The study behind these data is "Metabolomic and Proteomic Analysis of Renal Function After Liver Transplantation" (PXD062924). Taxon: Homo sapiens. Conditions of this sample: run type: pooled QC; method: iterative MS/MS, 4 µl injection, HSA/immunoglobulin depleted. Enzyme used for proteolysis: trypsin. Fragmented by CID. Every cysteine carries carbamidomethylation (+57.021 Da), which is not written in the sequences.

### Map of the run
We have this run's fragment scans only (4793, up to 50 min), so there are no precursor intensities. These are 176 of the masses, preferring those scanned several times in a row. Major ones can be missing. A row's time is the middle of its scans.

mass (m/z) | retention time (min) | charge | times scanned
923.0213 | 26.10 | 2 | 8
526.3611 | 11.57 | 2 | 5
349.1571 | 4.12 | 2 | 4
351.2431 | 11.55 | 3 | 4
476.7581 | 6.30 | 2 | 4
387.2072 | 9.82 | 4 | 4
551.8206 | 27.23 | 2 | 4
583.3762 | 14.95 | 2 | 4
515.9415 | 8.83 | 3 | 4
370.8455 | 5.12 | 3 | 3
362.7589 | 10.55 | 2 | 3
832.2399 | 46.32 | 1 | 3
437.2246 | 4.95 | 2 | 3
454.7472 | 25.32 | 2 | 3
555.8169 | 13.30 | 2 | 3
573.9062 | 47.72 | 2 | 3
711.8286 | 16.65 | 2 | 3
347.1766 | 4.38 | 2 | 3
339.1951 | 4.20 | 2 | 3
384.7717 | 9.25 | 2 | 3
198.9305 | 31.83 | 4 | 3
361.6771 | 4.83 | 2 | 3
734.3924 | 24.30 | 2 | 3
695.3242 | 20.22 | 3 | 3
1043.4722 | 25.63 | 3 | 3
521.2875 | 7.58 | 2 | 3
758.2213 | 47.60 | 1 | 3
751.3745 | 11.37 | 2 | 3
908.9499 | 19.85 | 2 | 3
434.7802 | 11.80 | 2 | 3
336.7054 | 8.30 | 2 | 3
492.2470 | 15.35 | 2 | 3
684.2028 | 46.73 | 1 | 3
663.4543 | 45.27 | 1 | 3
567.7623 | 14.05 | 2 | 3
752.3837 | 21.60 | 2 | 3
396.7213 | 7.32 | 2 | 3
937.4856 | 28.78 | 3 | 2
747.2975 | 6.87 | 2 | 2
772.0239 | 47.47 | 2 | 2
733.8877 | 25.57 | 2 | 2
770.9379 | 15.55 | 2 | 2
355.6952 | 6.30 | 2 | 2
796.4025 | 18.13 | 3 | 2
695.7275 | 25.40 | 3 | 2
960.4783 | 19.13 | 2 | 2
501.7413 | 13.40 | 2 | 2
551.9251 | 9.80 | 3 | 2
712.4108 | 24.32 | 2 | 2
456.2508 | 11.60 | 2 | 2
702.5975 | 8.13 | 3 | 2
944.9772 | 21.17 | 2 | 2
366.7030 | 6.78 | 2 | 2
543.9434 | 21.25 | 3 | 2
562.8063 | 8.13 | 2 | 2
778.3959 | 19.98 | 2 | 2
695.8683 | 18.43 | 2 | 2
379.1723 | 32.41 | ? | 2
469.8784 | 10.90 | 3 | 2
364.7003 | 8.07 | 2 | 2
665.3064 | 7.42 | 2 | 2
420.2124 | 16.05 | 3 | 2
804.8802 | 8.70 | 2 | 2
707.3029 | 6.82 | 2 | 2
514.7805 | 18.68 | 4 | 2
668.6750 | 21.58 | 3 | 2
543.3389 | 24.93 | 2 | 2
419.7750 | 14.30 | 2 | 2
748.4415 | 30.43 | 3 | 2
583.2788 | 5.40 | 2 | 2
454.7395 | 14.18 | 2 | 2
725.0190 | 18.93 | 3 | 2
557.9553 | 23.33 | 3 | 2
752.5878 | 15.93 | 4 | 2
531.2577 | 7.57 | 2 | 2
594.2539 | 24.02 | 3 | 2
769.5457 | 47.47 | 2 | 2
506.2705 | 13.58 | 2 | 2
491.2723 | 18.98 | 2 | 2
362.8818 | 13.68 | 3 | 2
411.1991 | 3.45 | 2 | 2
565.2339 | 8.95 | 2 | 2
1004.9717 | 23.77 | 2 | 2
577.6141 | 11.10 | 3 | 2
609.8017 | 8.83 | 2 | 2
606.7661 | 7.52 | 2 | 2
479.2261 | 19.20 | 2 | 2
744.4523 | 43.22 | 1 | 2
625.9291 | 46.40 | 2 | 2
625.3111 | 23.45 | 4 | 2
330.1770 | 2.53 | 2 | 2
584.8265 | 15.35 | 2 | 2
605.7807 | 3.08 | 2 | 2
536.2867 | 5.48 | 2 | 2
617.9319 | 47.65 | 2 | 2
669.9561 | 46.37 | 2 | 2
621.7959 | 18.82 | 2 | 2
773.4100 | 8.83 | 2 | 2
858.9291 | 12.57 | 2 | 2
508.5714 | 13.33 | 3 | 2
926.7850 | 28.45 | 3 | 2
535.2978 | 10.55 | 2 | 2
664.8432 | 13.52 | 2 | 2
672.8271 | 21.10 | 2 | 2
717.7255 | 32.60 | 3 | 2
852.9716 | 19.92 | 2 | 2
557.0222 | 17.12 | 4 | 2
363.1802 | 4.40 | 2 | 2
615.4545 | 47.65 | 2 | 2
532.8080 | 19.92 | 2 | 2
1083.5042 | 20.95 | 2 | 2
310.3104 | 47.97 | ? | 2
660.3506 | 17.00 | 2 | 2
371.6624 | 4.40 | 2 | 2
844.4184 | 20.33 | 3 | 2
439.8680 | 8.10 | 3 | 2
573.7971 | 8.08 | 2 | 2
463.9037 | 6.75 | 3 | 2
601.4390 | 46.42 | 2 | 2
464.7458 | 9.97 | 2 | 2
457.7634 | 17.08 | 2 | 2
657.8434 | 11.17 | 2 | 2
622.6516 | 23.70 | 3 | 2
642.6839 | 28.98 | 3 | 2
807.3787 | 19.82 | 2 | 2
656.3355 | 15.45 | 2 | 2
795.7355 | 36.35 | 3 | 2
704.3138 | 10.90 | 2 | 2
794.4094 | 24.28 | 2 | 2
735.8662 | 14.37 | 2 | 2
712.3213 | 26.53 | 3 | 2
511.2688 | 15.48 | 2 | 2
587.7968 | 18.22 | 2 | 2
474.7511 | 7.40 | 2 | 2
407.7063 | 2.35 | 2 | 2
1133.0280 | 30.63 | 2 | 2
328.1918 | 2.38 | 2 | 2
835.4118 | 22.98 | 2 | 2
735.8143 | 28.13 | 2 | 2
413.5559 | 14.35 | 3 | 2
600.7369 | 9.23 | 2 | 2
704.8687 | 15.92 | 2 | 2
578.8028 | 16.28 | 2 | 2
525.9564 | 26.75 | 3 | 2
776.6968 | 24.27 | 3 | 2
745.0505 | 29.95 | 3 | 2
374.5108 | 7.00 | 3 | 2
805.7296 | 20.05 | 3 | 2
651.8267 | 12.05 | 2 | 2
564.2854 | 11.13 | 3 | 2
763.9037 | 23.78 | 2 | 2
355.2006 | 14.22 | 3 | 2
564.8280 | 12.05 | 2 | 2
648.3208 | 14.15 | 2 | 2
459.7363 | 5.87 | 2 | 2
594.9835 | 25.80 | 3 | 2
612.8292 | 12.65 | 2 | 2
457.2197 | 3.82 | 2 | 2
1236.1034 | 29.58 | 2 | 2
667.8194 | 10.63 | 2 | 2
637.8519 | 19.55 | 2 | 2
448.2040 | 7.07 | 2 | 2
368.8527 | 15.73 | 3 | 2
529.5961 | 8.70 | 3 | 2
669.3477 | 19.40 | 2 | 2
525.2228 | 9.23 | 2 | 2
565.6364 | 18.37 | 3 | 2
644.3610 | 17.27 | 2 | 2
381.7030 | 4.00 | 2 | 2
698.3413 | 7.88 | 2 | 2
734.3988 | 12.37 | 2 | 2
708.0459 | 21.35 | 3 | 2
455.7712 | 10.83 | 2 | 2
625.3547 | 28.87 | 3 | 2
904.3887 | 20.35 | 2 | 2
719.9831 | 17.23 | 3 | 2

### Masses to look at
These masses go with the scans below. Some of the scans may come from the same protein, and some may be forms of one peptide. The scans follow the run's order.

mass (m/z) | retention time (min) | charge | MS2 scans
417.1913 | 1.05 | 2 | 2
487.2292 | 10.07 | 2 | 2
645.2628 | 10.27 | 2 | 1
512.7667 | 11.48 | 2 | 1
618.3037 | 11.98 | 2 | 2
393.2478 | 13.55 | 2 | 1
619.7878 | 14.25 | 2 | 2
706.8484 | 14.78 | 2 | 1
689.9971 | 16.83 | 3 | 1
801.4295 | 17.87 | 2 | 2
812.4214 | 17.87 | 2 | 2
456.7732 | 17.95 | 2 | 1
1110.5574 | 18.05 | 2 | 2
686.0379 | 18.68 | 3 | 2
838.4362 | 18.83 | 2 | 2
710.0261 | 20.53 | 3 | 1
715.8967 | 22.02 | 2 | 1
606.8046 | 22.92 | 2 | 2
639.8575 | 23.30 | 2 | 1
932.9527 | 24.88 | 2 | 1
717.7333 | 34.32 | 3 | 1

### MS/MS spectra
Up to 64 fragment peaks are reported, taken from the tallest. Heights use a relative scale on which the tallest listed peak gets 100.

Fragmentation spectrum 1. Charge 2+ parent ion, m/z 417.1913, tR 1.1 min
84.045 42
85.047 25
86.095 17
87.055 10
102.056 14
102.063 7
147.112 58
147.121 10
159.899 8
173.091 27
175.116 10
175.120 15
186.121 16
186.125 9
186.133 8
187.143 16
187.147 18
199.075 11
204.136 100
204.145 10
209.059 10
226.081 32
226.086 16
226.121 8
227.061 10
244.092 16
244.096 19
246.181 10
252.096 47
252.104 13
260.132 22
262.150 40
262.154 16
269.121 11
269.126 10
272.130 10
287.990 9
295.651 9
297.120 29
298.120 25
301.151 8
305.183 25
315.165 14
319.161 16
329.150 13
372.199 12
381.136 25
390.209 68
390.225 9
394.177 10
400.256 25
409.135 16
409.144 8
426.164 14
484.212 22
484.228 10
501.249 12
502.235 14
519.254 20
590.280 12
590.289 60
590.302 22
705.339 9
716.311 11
Peptide: ENAEQSR (high, 98%)
Protein: Antithrombin-III (SERPINC1, P01008)
Fragment assignments: {"y3+": 390.21, "y5+": 590.29, "imm. E-H2O": 84.05, "y2+": 262.15, "b2-H2O+": 226.08, "b3-H2O+": 297.12, "y4++": 260.13, "y4+": 519.25, "b2+": 244.09, "y1+": 175.12, "b4-H2O+": 426.16, "a1+": 102.06, "y4-NH3+": 502.24, "y4-H2O+": 501.25, "y3-H2O+": 372.20, "imm. N": 87.06, "y5++": 295.65}

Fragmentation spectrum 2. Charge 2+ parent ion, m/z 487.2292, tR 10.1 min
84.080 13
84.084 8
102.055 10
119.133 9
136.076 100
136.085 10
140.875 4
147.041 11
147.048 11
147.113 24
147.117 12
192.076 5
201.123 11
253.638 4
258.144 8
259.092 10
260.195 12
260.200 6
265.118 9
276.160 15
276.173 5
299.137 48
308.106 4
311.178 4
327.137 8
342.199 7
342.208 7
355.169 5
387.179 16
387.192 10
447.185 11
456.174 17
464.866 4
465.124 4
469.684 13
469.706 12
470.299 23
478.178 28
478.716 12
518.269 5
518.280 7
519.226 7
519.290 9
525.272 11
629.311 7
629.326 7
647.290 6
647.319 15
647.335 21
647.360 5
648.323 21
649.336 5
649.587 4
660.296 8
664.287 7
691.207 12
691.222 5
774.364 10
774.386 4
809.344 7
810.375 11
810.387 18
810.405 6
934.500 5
Peptide: YYELEEK (fairly high, 95%)
Protein: Apolipoprotein B-100 (APOB, P04114)
Fragment assignments: {"imm. Y": 136.08, "a2+": 299.14, "y1+": 147.11, "y6+": 810.39, "b3+": 456.17, "y2+": 276.16, "y5+": 647.32, "imm. K-NH3": 84.08, "precursor-NH3++": 478.72, "y3-H2O+": 387.19, "imm. E": 102.06, "y2-H2O+": 258.14, "b2+": 327.14, "y5-H2O+": 629.31, "b6-H2O+": 809.34, "y4+": 518.28}

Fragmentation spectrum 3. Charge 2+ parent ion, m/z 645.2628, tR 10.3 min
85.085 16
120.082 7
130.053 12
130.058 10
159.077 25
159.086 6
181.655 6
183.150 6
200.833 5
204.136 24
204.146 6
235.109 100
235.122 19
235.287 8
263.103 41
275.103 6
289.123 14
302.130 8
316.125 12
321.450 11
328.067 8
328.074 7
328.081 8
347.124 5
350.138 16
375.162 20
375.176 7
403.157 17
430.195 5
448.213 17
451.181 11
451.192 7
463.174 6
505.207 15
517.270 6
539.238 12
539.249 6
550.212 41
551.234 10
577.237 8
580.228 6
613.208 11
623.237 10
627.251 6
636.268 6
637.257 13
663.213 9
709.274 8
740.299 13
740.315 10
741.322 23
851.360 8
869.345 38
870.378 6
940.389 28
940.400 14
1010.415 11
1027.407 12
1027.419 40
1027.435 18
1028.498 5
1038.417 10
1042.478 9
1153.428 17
Peptide: DFSAEYEEDGK (high, 99%)
Protein: Apolipoprotein B-100 (APOB, P04114)
Fragment assignments: {"a2+": 235.11, "b5+": 550.21, "b2+": 263.10, "y9+": 1027.42, "y7+": 869.35, "y8+": 940.39, "internal SA": 159.08, "y2+": 204.14, "b4-H2O+": 403.16, "b3+": 350.14, "y9-H2O++": 505.21, "y5++": 289.12, "internal SAEY": 451.18, "y9-NH3+": 1010.42, "y6+": 740.32, "y5+": 577.24, "y3-NH3+": 302.13, "imm. F": 120.08, "precursor-H2O++": 636.27, "y4-H2O+": 430.20}

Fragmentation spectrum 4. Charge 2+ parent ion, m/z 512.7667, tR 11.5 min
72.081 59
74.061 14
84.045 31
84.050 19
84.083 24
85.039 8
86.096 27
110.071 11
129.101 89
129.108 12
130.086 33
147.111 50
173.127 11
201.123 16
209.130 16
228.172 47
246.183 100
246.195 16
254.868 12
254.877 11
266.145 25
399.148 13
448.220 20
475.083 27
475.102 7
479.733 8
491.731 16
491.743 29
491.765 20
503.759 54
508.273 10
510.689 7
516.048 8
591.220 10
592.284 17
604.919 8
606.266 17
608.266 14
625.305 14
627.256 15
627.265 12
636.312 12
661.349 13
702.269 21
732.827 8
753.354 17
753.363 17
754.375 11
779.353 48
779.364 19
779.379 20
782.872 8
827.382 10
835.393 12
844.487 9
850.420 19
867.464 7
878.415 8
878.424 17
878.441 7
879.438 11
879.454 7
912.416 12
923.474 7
Peptide: TGLQEVEVK plus a sodium ion in place of a proton (+21.982 Da), site not determined (fairly high, 90%)
Protein: Complement C3 (C3, P01024)
Fragment assignments: {"y2+": 246.18, "y1-H2O+": 129.10, "imm. V": 72.08, "precursor-H2O++": 503.76, "y1+": 147.11, "b7+": 779.35, "y1-NH3+": 130.09, "imm. E-H2O": 84.05, "imm. L/I": 86.10, "a8+": 850.42, "b8+": 878.42, "y6+": 753.36, "y5+": 625.31, "a1+": 74.06, "y8+": 923.47}

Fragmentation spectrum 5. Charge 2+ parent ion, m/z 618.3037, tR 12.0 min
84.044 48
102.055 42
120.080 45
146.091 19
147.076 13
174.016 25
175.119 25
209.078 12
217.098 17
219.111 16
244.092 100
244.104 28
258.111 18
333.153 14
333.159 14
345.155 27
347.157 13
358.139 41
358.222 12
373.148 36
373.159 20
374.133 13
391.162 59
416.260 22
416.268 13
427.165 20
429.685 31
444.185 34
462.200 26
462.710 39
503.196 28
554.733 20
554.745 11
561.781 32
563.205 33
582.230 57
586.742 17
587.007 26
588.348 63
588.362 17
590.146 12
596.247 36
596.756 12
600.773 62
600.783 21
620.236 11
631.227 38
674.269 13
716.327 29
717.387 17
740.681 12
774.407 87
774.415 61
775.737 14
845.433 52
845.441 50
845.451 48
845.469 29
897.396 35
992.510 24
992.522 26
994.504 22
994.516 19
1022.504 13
Peptide: ENFAGEATLQR (high, 99%)
Protein: Apolipoprotein B-100 (APOB, P04114)
Fragment assignments: {"b2+": 244.09, "y7+": 774.41, "y5+": 588.35, "b3+": 391.16, "y8+": 845.45, "imm. E-H2O": 84.04, "imm. F": 120.08, "a1+": 102.06, "b6-NH3+": 631.23, "b3-H2O+": 373.15, "b4-H2O+": 444.19, "b4+": 462.20, "y1+": 175.12, "y9+": 992.51, "y3+": 416.26, "y6+": 717.39, "internal NFA": 333.15, "b3-NH3+": 374.13}

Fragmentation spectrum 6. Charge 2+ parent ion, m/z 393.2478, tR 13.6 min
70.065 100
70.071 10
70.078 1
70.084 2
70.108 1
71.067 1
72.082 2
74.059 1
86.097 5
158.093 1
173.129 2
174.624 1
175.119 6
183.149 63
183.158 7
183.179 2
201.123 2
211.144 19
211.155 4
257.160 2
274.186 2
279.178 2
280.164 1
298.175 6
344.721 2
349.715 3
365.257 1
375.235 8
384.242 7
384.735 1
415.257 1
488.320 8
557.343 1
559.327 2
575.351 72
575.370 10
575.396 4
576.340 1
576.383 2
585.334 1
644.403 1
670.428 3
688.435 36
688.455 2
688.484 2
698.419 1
Peptide: PLSITVR (high, 99%)
Protein: Complement C3 (C3, P01024)
Fragment assignments: {"imm. P": 70.07, "y5+": 575.35, "a2+": 183.15, "y6+": 688.44, "b2+": 211.14, "y3+": 375.24, "y4+": 488.32, "precursor-H2O++": 384.24, "b3+": 298.18, "y1+": 175.12, "imm. L/I": 86.10, "y6-H2O+": 670.43, "internal LS-CO": 173.13, "y2-NH3+": 257.16, "imm. V": 72.08, "y6++": 344.72, "y2+": 274.19, "internal LS": 201.12, "y5-H2O+": 557.34, "precursor-NH3++": 384.74, "imm. T": 74.06, "y1-NH3+": 158.09, "b3-H2O+": 280.16, "internal LSIT": 415.26}

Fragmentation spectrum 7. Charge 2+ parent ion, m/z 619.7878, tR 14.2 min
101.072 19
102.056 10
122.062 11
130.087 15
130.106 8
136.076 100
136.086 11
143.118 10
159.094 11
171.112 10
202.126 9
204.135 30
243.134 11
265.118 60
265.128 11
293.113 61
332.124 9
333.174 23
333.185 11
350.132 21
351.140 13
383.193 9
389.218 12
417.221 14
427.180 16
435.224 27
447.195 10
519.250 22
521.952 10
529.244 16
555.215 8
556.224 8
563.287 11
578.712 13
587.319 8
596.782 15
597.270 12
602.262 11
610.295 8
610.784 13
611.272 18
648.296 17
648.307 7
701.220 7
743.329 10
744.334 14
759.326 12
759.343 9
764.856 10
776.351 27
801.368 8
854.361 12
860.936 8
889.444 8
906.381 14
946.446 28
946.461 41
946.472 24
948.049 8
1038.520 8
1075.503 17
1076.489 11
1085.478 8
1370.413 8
Peptide: YEGLQEWEGK (high, 99%)
Protein: Apolipoprotein B-100 (APOB, P04114)
Fragment assignments: {"imm. Y": 136.08, "b2+": 293.11, "a2+": 265.12, "y8+": 946.46, "y2+": 204.14, "y6+": 776.35, "y3+": 333.17, "y4+": 519.25, "b3+": 350.13, "imm. Q": 101.07, "precursor-NH3++": 611.27, "y9+": 1075.50, "y5+": 648.30, "y9-H2O++": 529.24, "y1-NH3+": 130.09, "precursor-H2O++": 610.78, "y6-NH3+": 759.33, "imm. W": 159.09, "internal GL-CO": 143.12, "internal GL": 171.11, "b3-H2O+": 332.12, "y7+": 889.44}

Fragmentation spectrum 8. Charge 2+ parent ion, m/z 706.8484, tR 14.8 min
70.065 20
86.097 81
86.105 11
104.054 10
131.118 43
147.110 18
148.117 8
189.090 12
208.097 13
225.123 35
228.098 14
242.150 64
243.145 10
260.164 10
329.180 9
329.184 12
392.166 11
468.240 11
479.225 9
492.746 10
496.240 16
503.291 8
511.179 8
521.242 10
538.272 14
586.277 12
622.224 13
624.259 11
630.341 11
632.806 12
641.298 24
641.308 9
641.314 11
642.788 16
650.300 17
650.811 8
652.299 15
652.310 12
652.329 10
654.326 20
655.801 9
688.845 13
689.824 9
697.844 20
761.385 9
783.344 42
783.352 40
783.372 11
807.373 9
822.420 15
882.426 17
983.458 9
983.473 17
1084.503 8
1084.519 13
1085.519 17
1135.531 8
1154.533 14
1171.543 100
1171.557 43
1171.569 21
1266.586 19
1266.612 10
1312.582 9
Peptide: LQSTTVMNPYMK (high, 99%)
Protein: Apolipoprotein B-100 (APOB, P04114)
Fragment assignments: {"y10+": 1171.54, "imm. L/I": 86.10, "b2+": 242.15, "y6+": 783.35, "b2-NH3+": 225.12, "y11-H2O++": 641.30, "precursor-H2O++": 697.84, "imm. P": 70.07, "b11+": 1266.59, "y11++": 650.30, "y8+": 983.47, "y9+ M+1": 1085.52, "y7+": 882.43, "y4+": 538.27, "y10-NH3+": 1154.53, "y9+": 1084.52, "y10++": 586.28, "y5+": 652.31, "b6+": 630.34, "internal PYM": 392.17, "y4-NH3+": 521.24, "imm. M": 104.05, "b7+": 761.39, "b3+": 329.18, "b10+": 1135.53}

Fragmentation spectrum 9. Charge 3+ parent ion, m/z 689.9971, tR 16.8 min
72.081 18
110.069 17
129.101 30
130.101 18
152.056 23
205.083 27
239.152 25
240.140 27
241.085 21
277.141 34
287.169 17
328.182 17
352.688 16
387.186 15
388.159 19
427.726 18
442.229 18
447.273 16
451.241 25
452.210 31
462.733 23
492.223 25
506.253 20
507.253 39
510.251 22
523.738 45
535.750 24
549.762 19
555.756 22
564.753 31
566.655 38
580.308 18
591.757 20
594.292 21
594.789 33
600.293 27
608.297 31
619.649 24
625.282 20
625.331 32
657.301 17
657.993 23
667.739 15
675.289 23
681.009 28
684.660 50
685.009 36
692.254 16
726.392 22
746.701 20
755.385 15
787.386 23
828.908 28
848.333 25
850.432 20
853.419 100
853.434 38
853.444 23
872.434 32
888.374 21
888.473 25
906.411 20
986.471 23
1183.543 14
Peptide: QKPDGVFQEDAPVIHQEM (medium, 70%)
Protein: Complement C3 (C3, P01024), if the peptide is right
Fragment assignments: {"y7+": 853.42, "b6+": 625.33, "b4-NH3+": 452.21, "b2-H2O+": 239.15, "y8++": 462.73, "b9-H2O++": 506.25, "y16++": 906.41, "imm. V": 72.08, "y5+": 657.30, "imm. H": 110.07, "internal PVIH": 447.27, "b7-NH3+": 755.39}

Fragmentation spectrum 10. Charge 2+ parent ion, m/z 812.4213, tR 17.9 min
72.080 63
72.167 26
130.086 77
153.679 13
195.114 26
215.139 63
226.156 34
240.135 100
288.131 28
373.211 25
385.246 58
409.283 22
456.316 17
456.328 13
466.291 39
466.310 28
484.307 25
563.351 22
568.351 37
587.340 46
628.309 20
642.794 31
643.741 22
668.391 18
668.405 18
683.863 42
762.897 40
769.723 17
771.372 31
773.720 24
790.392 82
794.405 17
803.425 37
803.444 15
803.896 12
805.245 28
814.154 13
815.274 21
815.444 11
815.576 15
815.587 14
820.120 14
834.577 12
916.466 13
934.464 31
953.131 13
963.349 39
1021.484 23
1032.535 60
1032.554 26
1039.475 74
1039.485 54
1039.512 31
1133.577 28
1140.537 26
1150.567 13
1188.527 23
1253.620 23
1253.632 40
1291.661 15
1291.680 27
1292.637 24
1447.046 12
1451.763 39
Peptide: VSALLTPAEQTGTWK plus a sodium ion in place of a proton (+21.982 Da), site not determined (fairly high, 90%)
Protein: Apolipoprotein B-100 (APOB, P04114)
Fragment assignments: {"b3-H2O+": 240.14, "y1-NH3+": 130.09, "imm. V": 72.08, "b10+": 1032.54, "internal SALL": 385.25, "y9+": 1039.49, "y12++": 683.86, "y14++": 762.90, "precursor-H2O++": 803.43, "b5-H2O+": 466.31, "b11+": 1133.58, "y10+": 1140.54, "b5+": 484.31, "y9-H2O+": 1021.48, "y11+": 1253.62, "b13+": 1291.66, "precursor-NH3++": 803.90}

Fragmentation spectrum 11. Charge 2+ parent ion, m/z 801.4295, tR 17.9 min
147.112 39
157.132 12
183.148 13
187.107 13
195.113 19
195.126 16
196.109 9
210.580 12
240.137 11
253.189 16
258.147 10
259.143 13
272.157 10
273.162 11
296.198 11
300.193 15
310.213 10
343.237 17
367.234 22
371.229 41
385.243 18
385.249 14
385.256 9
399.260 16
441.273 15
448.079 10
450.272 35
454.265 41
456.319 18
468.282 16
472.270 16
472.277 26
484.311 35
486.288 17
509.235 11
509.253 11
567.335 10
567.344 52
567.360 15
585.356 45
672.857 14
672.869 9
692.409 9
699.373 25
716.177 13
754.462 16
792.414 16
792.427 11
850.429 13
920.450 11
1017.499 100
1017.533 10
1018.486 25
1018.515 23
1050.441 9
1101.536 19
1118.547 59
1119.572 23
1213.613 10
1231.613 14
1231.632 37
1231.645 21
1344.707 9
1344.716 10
Compared with scan 10, this peptide measures about 21.98 Da lighter. The peaks in common include that scan's b5+. Shifted by that mass, divided by the ion's charge: scan 10's y9+ to 1017.50, y10+ to 1118.55, y11+ to 1231.63, y12++ to 672.86.
Peptide: VSALLTPAEQTGTWK (high, 99%)
Protein: Apolipoprotein B-100 (APOB, P04114)
Fragment assignments: {"y9+": 1017.50, "y10+": 1118.55, "b6-H2O+": 567.34, "b6+": 585.36, "b4+": 371.23, "y1+": 147.11, "y11+": 1231.63, "b5+": 484.31, "y13-H2O++": 699.37, "y10-NH3+": 1101.54, "internal SALL": 385.24, "a5+": 456.32, "internal ALLT": 399.26, "y12++": 672.86, "b2+": 187.11, "b3-H2O+": 240.14, "precursor-H2O++": 792.43, "y8+": 920.45, "y9++": 509.25, "y11-H2O+": 1213.61, "b3+": 258.15, "y12+": 1344.72}

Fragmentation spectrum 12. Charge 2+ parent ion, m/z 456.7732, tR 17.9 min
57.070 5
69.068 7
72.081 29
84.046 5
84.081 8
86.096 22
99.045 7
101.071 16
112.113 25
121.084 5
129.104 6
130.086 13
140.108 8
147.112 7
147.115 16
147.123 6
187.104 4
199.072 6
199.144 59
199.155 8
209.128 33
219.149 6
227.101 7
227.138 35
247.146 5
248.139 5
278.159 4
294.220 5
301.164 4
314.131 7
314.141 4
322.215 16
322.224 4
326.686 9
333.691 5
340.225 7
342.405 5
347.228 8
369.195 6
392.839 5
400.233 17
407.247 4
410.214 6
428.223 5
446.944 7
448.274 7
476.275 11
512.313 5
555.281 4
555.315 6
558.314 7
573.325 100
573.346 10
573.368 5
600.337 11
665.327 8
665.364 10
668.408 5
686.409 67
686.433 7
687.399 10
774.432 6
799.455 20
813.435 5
Peptide: unidentified

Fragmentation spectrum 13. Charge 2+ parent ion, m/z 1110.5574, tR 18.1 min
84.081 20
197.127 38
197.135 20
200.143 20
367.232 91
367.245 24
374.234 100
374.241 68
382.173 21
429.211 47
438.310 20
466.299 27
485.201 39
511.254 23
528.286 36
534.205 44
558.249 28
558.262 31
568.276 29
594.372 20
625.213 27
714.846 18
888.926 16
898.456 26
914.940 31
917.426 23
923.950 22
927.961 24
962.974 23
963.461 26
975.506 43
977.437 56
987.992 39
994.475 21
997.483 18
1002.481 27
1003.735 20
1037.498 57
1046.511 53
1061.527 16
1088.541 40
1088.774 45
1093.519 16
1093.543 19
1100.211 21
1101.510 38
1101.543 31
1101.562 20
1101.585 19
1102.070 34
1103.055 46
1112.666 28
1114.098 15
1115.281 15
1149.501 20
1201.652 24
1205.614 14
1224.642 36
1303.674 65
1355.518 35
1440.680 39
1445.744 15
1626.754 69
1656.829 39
Peptide: VPVAVQGEDTVQSLTQGDGVAK with a sodium ion in place of a proton (+21.982 Da); the site is not settled (fairly high, 90%)
Protein: Complement C3 (C3, P01024)
Fragment assignments: {"b4+": 367.23, "y16+": 1626.75, "y4+": 374.24, "y14+": 1440.68, "b2+": 197.13, "y12+": 1224.64, "precursor-H2O++ M+1": 1102.07, "y6+": 568.28, "b5+": 466.30, "y19++": 962.97, "y5+": 511.25, "precursor-H2O++": 1101.56, "imm. K-NH3": 84.08, "b6+": 594.37, "a5+": 438.31, "y10+": 997.48, "b12-H2O+": 1205.61}

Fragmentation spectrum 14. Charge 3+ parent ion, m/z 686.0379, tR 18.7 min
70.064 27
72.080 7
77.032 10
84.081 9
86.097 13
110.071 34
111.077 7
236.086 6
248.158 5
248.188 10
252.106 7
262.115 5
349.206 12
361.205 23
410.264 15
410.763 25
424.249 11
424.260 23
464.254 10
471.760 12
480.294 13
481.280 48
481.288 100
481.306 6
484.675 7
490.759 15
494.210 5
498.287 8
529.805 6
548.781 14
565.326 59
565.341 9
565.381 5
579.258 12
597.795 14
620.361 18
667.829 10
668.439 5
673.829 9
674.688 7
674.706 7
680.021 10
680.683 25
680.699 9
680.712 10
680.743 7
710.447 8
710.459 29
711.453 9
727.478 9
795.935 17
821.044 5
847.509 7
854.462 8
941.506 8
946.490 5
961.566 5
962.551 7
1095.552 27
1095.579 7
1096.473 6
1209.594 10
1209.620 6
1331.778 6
Peptide: VRVELLHNPAFCSLATTK (fairly high, 90%)
Protein: Complement C3 (C3, P01024)
Fragment assignments: {"b10++": 565.33, "b8++": 481.28, "imm. H": 110.07, "b6+": 710.46, "y10+": 1095.55, "imm. P": 70.06, "b7++": 424.26, "y6+": 620.36, "imm. L/I": 86.10, "y3+": 349.21, "y11+": 1209.59, "imm. K-NH3": 84.08, "y12++": 673.83, "b15++": 854.46, "b7+": 847.51, "imm. V": 72.08, "b9++": 529.81, "b8+": 961.57, "b17-H2O++": 946.49, "y2+": 248.16}

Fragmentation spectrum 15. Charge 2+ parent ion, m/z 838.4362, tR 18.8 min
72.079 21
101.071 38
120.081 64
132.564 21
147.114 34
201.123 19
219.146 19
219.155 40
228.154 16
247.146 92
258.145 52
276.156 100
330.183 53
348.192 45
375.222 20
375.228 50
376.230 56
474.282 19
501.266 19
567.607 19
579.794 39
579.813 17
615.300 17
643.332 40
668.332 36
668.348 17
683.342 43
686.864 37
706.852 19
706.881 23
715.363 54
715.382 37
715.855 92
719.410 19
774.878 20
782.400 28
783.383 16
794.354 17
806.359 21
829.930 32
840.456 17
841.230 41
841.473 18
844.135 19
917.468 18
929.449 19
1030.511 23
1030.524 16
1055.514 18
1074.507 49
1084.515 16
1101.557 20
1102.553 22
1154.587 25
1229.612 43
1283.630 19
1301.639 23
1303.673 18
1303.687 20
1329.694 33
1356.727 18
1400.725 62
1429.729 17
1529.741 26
Peptide: none found

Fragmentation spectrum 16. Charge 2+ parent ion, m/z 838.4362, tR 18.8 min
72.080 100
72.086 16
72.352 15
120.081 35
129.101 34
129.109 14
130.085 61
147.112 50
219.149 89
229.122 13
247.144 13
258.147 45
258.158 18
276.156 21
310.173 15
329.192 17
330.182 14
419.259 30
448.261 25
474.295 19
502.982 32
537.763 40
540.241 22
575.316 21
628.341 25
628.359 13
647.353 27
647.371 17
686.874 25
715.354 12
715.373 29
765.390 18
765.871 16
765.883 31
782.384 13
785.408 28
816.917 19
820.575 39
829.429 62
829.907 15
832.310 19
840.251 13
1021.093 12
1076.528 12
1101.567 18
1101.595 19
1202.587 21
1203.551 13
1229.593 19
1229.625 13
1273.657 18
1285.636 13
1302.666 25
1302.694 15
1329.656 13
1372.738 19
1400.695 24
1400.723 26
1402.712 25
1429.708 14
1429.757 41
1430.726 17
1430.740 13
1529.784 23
Peptide: unknown

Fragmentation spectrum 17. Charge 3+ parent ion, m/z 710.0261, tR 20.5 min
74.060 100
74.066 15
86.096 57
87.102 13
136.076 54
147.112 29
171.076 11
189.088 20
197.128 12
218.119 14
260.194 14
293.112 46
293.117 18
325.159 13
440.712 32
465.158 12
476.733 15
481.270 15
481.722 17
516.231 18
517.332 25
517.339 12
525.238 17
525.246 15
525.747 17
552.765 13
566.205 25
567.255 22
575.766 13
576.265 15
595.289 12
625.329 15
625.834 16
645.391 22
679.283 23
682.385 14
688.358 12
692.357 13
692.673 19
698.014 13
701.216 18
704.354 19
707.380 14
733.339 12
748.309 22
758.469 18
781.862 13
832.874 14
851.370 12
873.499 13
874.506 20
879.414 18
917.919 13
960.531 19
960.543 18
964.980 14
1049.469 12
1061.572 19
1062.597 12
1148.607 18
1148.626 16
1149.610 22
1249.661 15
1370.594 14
Peptide: YEDGTLSLTSTSDLQSGIIK (high, 99%)
Protein: Apolipoprotein B-100 (APOB, P04114)
Fragment assignments: {"y1++": 74.06, "imm. L/I": 86.10, "imm. Y": 136.08, "b2+": 293.11, "y1+": 147.11, "y5+": 517.33, "b5+": 566.21, "b6+": 679.28, "y11+ M+1": 1149.61, "b7-H2O+": 748.31, "y6+": 645.39, "y9+": 960.53, "precursor-NH3+++": 704.35, "y10+": 1061.57, "y11+": 1148.61, "y7+": 758.47, "b8+": 879.41, "y12++ M+1": 625.83, "y12++": 625.33, "y12+": 1249.66, "b13+": 1370.59, "y2+": 260.19, "y8+": 873.50, "b10-H2O+": 1049.47, "b4+": 465.16}

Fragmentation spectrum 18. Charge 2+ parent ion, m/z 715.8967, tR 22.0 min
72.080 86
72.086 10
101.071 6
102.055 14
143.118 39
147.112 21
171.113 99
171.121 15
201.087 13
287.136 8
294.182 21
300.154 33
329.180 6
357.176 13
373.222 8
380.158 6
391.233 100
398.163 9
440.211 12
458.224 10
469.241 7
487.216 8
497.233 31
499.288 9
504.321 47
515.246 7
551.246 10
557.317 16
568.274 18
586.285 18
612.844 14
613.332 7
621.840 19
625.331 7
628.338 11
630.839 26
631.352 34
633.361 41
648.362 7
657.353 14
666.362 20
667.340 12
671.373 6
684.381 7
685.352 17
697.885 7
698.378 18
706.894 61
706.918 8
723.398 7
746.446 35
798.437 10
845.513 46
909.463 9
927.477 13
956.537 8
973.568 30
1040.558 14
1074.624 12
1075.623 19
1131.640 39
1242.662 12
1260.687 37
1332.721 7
Peptide: VAEGTQVLELPFK (high, 99%)
Protein: Antithrombin-III (SERPINC1, P01008)
Fragment assignments: {"y3+": 391.23, "b2+": 171.11, "imm. V": 72.08, "precursor-H2O++": 706.89, "y4+": 504.32, "y7+": 845.51, "y5+": 633.36, "y10+": 1131.64, "a2+": 143.12, "y11+": 1260.69, "y6+": 746.45, "b3+": 300.15, "y8+": 973.57, "y11++": 630.84, "y2+": 294.18, "y1+": 147.11, "y12++": 666.36, "y11-H2O++": 621.84, "b6+": 586.29, "b6-H2O+": 568.27, "b7+": 685.35, "y10-H2O++": 557.32, "y12-H2O++": 657.35, "b10+": 1040.56, "imm. E": 102.06, "b4+": 357.18, "internal AE": 201.09, "b9+": 927.48, "b5-H2O+": 440.21, "y11-H2O+": 1242.66, "y9+": 1074.62, "b7-H2O+": 667.34, "b8+": 798.44, "b5+": 458.22, "b9-H2O+": 909.46, "y3-H2O+": 373.22, "internal GTQ": 287.14, "y8-NH3+": 956.54, "imm. Q": 101.07, "a4+": 329.18}

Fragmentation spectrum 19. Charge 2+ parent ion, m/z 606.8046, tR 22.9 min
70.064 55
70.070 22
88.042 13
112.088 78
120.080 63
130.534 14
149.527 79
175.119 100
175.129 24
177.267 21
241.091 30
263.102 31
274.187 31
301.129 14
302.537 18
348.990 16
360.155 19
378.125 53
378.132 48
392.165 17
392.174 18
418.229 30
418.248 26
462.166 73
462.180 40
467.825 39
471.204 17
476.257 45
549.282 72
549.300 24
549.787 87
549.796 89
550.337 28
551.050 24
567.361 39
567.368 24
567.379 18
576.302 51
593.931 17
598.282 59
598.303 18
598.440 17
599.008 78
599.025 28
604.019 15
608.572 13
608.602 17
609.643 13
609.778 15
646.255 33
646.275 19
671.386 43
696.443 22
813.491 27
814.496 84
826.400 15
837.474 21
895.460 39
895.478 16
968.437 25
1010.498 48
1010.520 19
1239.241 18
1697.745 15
Peptide: DFDFVPPVVR + a sodium ion in place of a proton (+21.982 Da) (site open) (fairly high, 90%)
Protein: Complement C3 (C3, P01024)
Fragment assignments: {"y1+": 175.12, "imm. R-NH3": 112.09, "imm. F": 120.08, "precursor-NH3++": 598.28, "imm. P": 70.06, "y5+": 567.36, "b5+": 646.26, "y2+": 274.19, "b2+": 263.10, "y5-NH3+": 550.34, "y7+": 813.49}

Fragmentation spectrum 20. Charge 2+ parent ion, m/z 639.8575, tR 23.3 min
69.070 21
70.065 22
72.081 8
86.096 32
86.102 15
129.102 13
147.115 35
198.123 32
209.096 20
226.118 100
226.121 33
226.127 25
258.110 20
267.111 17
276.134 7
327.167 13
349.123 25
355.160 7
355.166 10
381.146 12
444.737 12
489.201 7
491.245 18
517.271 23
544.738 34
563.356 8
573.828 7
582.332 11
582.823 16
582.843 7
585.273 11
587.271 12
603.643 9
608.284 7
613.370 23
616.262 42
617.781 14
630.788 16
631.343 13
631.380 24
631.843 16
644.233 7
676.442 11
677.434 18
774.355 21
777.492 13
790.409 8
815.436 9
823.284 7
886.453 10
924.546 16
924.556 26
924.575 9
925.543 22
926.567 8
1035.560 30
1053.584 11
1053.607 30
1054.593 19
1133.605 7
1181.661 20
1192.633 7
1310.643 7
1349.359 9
Peptide: PQEFTIVAFVK (high, 99%)
Protein: Apolipoprotein B-100 (APOB, P04114)
Fragment assignments: {"b2+": 226.12, "y1+": 147.12, "imm. L/I": 86.10, "a2+": 198.12, "y9+": 1053.61, "y8+": 924.56, "imm. P": 70.07, "b2-NH3+": 209.10, "y10+": 1181.66, "y10-NH3++": 582.82, "precursor-NH3++ M+1": 631.84, "y7+": 777.49, "y1-H2O+": 129.10, "a3+": 327.17, "precursor-NH3++": 631.34, "b5-H2O+": 585.27, "y10-H2O++": 582.33, "y6+": 676.44, "b8+": 886.45, "b7+": 815.44, "y5+": 563.36, "imm. V": 72.08, "b3+": 355.16}

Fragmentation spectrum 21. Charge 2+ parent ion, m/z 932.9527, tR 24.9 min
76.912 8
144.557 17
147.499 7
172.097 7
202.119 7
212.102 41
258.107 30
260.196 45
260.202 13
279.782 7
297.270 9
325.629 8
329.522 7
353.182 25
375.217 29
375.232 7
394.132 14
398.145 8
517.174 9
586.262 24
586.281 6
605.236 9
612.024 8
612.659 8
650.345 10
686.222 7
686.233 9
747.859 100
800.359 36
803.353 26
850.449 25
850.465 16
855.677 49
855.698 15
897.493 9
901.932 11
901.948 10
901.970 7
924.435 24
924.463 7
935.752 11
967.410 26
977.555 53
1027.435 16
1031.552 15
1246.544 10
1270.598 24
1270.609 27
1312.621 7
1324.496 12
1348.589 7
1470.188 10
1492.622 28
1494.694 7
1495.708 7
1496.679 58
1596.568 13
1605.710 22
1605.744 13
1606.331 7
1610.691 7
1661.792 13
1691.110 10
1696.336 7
Peptide: unidentified

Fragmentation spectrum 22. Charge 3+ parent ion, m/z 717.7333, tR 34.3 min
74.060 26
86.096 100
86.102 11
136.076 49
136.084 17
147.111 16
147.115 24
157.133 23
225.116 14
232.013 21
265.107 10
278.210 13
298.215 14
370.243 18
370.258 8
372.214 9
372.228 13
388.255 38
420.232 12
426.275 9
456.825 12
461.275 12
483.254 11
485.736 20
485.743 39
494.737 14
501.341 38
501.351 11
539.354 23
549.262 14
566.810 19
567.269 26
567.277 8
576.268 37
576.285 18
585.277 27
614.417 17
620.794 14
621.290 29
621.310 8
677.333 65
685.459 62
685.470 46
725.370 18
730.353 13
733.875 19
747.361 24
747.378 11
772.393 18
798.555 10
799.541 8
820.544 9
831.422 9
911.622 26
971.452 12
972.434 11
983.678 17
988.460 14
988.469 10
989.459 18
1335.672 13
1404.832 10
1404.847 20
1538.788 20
Peptide: QLYNVEATSYALLALLQLK (fairly high, 90%)
Protein: Complement C3 (C3, P01024)
Fragment assignments: {"imm. L/I": 86.10, "y6+": 685.46, "imm. Y": 136.08, "y4+": 501.34, "y3+": 388.26, "y1++": 74.06, "y8+": 911.62, "b6+": 747.36, "y13+": 1404.85, "b9-NH3+": 989.46, "y3-H2O+": 370.24, "y5+": 614.42, "y1+": 147.11, "b12-H2O+": 1335.67, "b6-NH3+": 730.35, "internal YALL": 461.28, "y7+": 798.56, "b9-H2O+": 988.47}

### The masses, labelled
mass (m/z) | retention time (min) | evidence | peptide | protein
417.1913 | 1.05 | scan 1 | ENAEQSR | SERPINC1
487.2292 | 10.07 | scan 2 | YYELEEK | APOB
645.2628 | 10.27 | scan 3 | DFSAEYEEDGK | APOB
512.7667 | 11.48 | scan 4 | TGLQEVEVK with a sodium ion in place of a proton (+21.982 Da) (unlocalised) | C3
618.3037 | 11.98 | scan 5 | ENFAGEATLQR | APOB
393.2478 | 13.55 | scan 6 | PLSITVR | C3
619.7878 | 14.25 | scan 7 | YEGLQEWEGK | APOB
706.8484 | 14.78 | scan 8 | LQSTTVMNPYMK | APOB
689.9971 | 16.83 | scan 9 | QKPDGVFQEDAPVIHQEM (uncertain) | C3, if the peptide is right
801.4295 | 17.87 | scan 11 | VSALLTPAEQTGTWK | APOB
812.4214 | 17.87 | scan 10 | VSALLTPAEQTGTWK with a sodium ion in place of a proton (+21.982 Da); the site is not settled | APOB
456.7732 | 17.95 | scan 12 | unknown | -
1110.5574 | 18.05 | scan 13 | VPVAVQGEDTVQSLTQGDGVAK with a sodium ion in place of a proton (+21.982 Da); the site is not settled | C3
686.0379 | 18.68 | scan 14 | VRVELLHNPAFCSLATTK | C3
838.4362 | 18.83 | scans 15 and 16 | unknown | -
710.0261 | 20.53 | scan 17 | YEDGTLSLTSTSDLQSGIIK | APOB
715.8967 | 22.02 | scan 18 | VAEGTQVLELPFK | SERPINC1
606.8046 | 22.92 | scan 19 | DFDFVPPVVR with a sodium ion in place of a proton (+21.982 Da); the site is not settled | C3
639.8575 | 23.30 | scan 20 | PQEFTIVAFVK | APOB
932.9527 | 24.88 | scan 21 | unknown | -
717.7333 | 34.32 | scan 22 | QLYNVEATSYALLALLQLK | C3

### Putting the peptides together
- Scans 1 and 18: 2 peptides of Antithrombin-III (SERPINC1, P01008). These scans cover residues 209-215 and 295-307 of its 464 residues.
- Scans 2, 3, 5, 7, 8, 10, 11, 17 and 20: 8 peptides of Apolipoprotein B-100 (APOB, P04114). These scans cover residues 1537-1556, 1968-1982, 2049-2059, 3548-3558, 3953-3973, 4400-4406 and 4542-4553 of its 4563 residues.
- Scans 4, 6, 13, 14, 19 and 22: 6 peptides of Complement C3 (C3, P01024). These scans cover residues 387-408, 419-425, 862-879, 905-913 and 1226-1254 of its 1663 residues. Scan 9 may belong here too.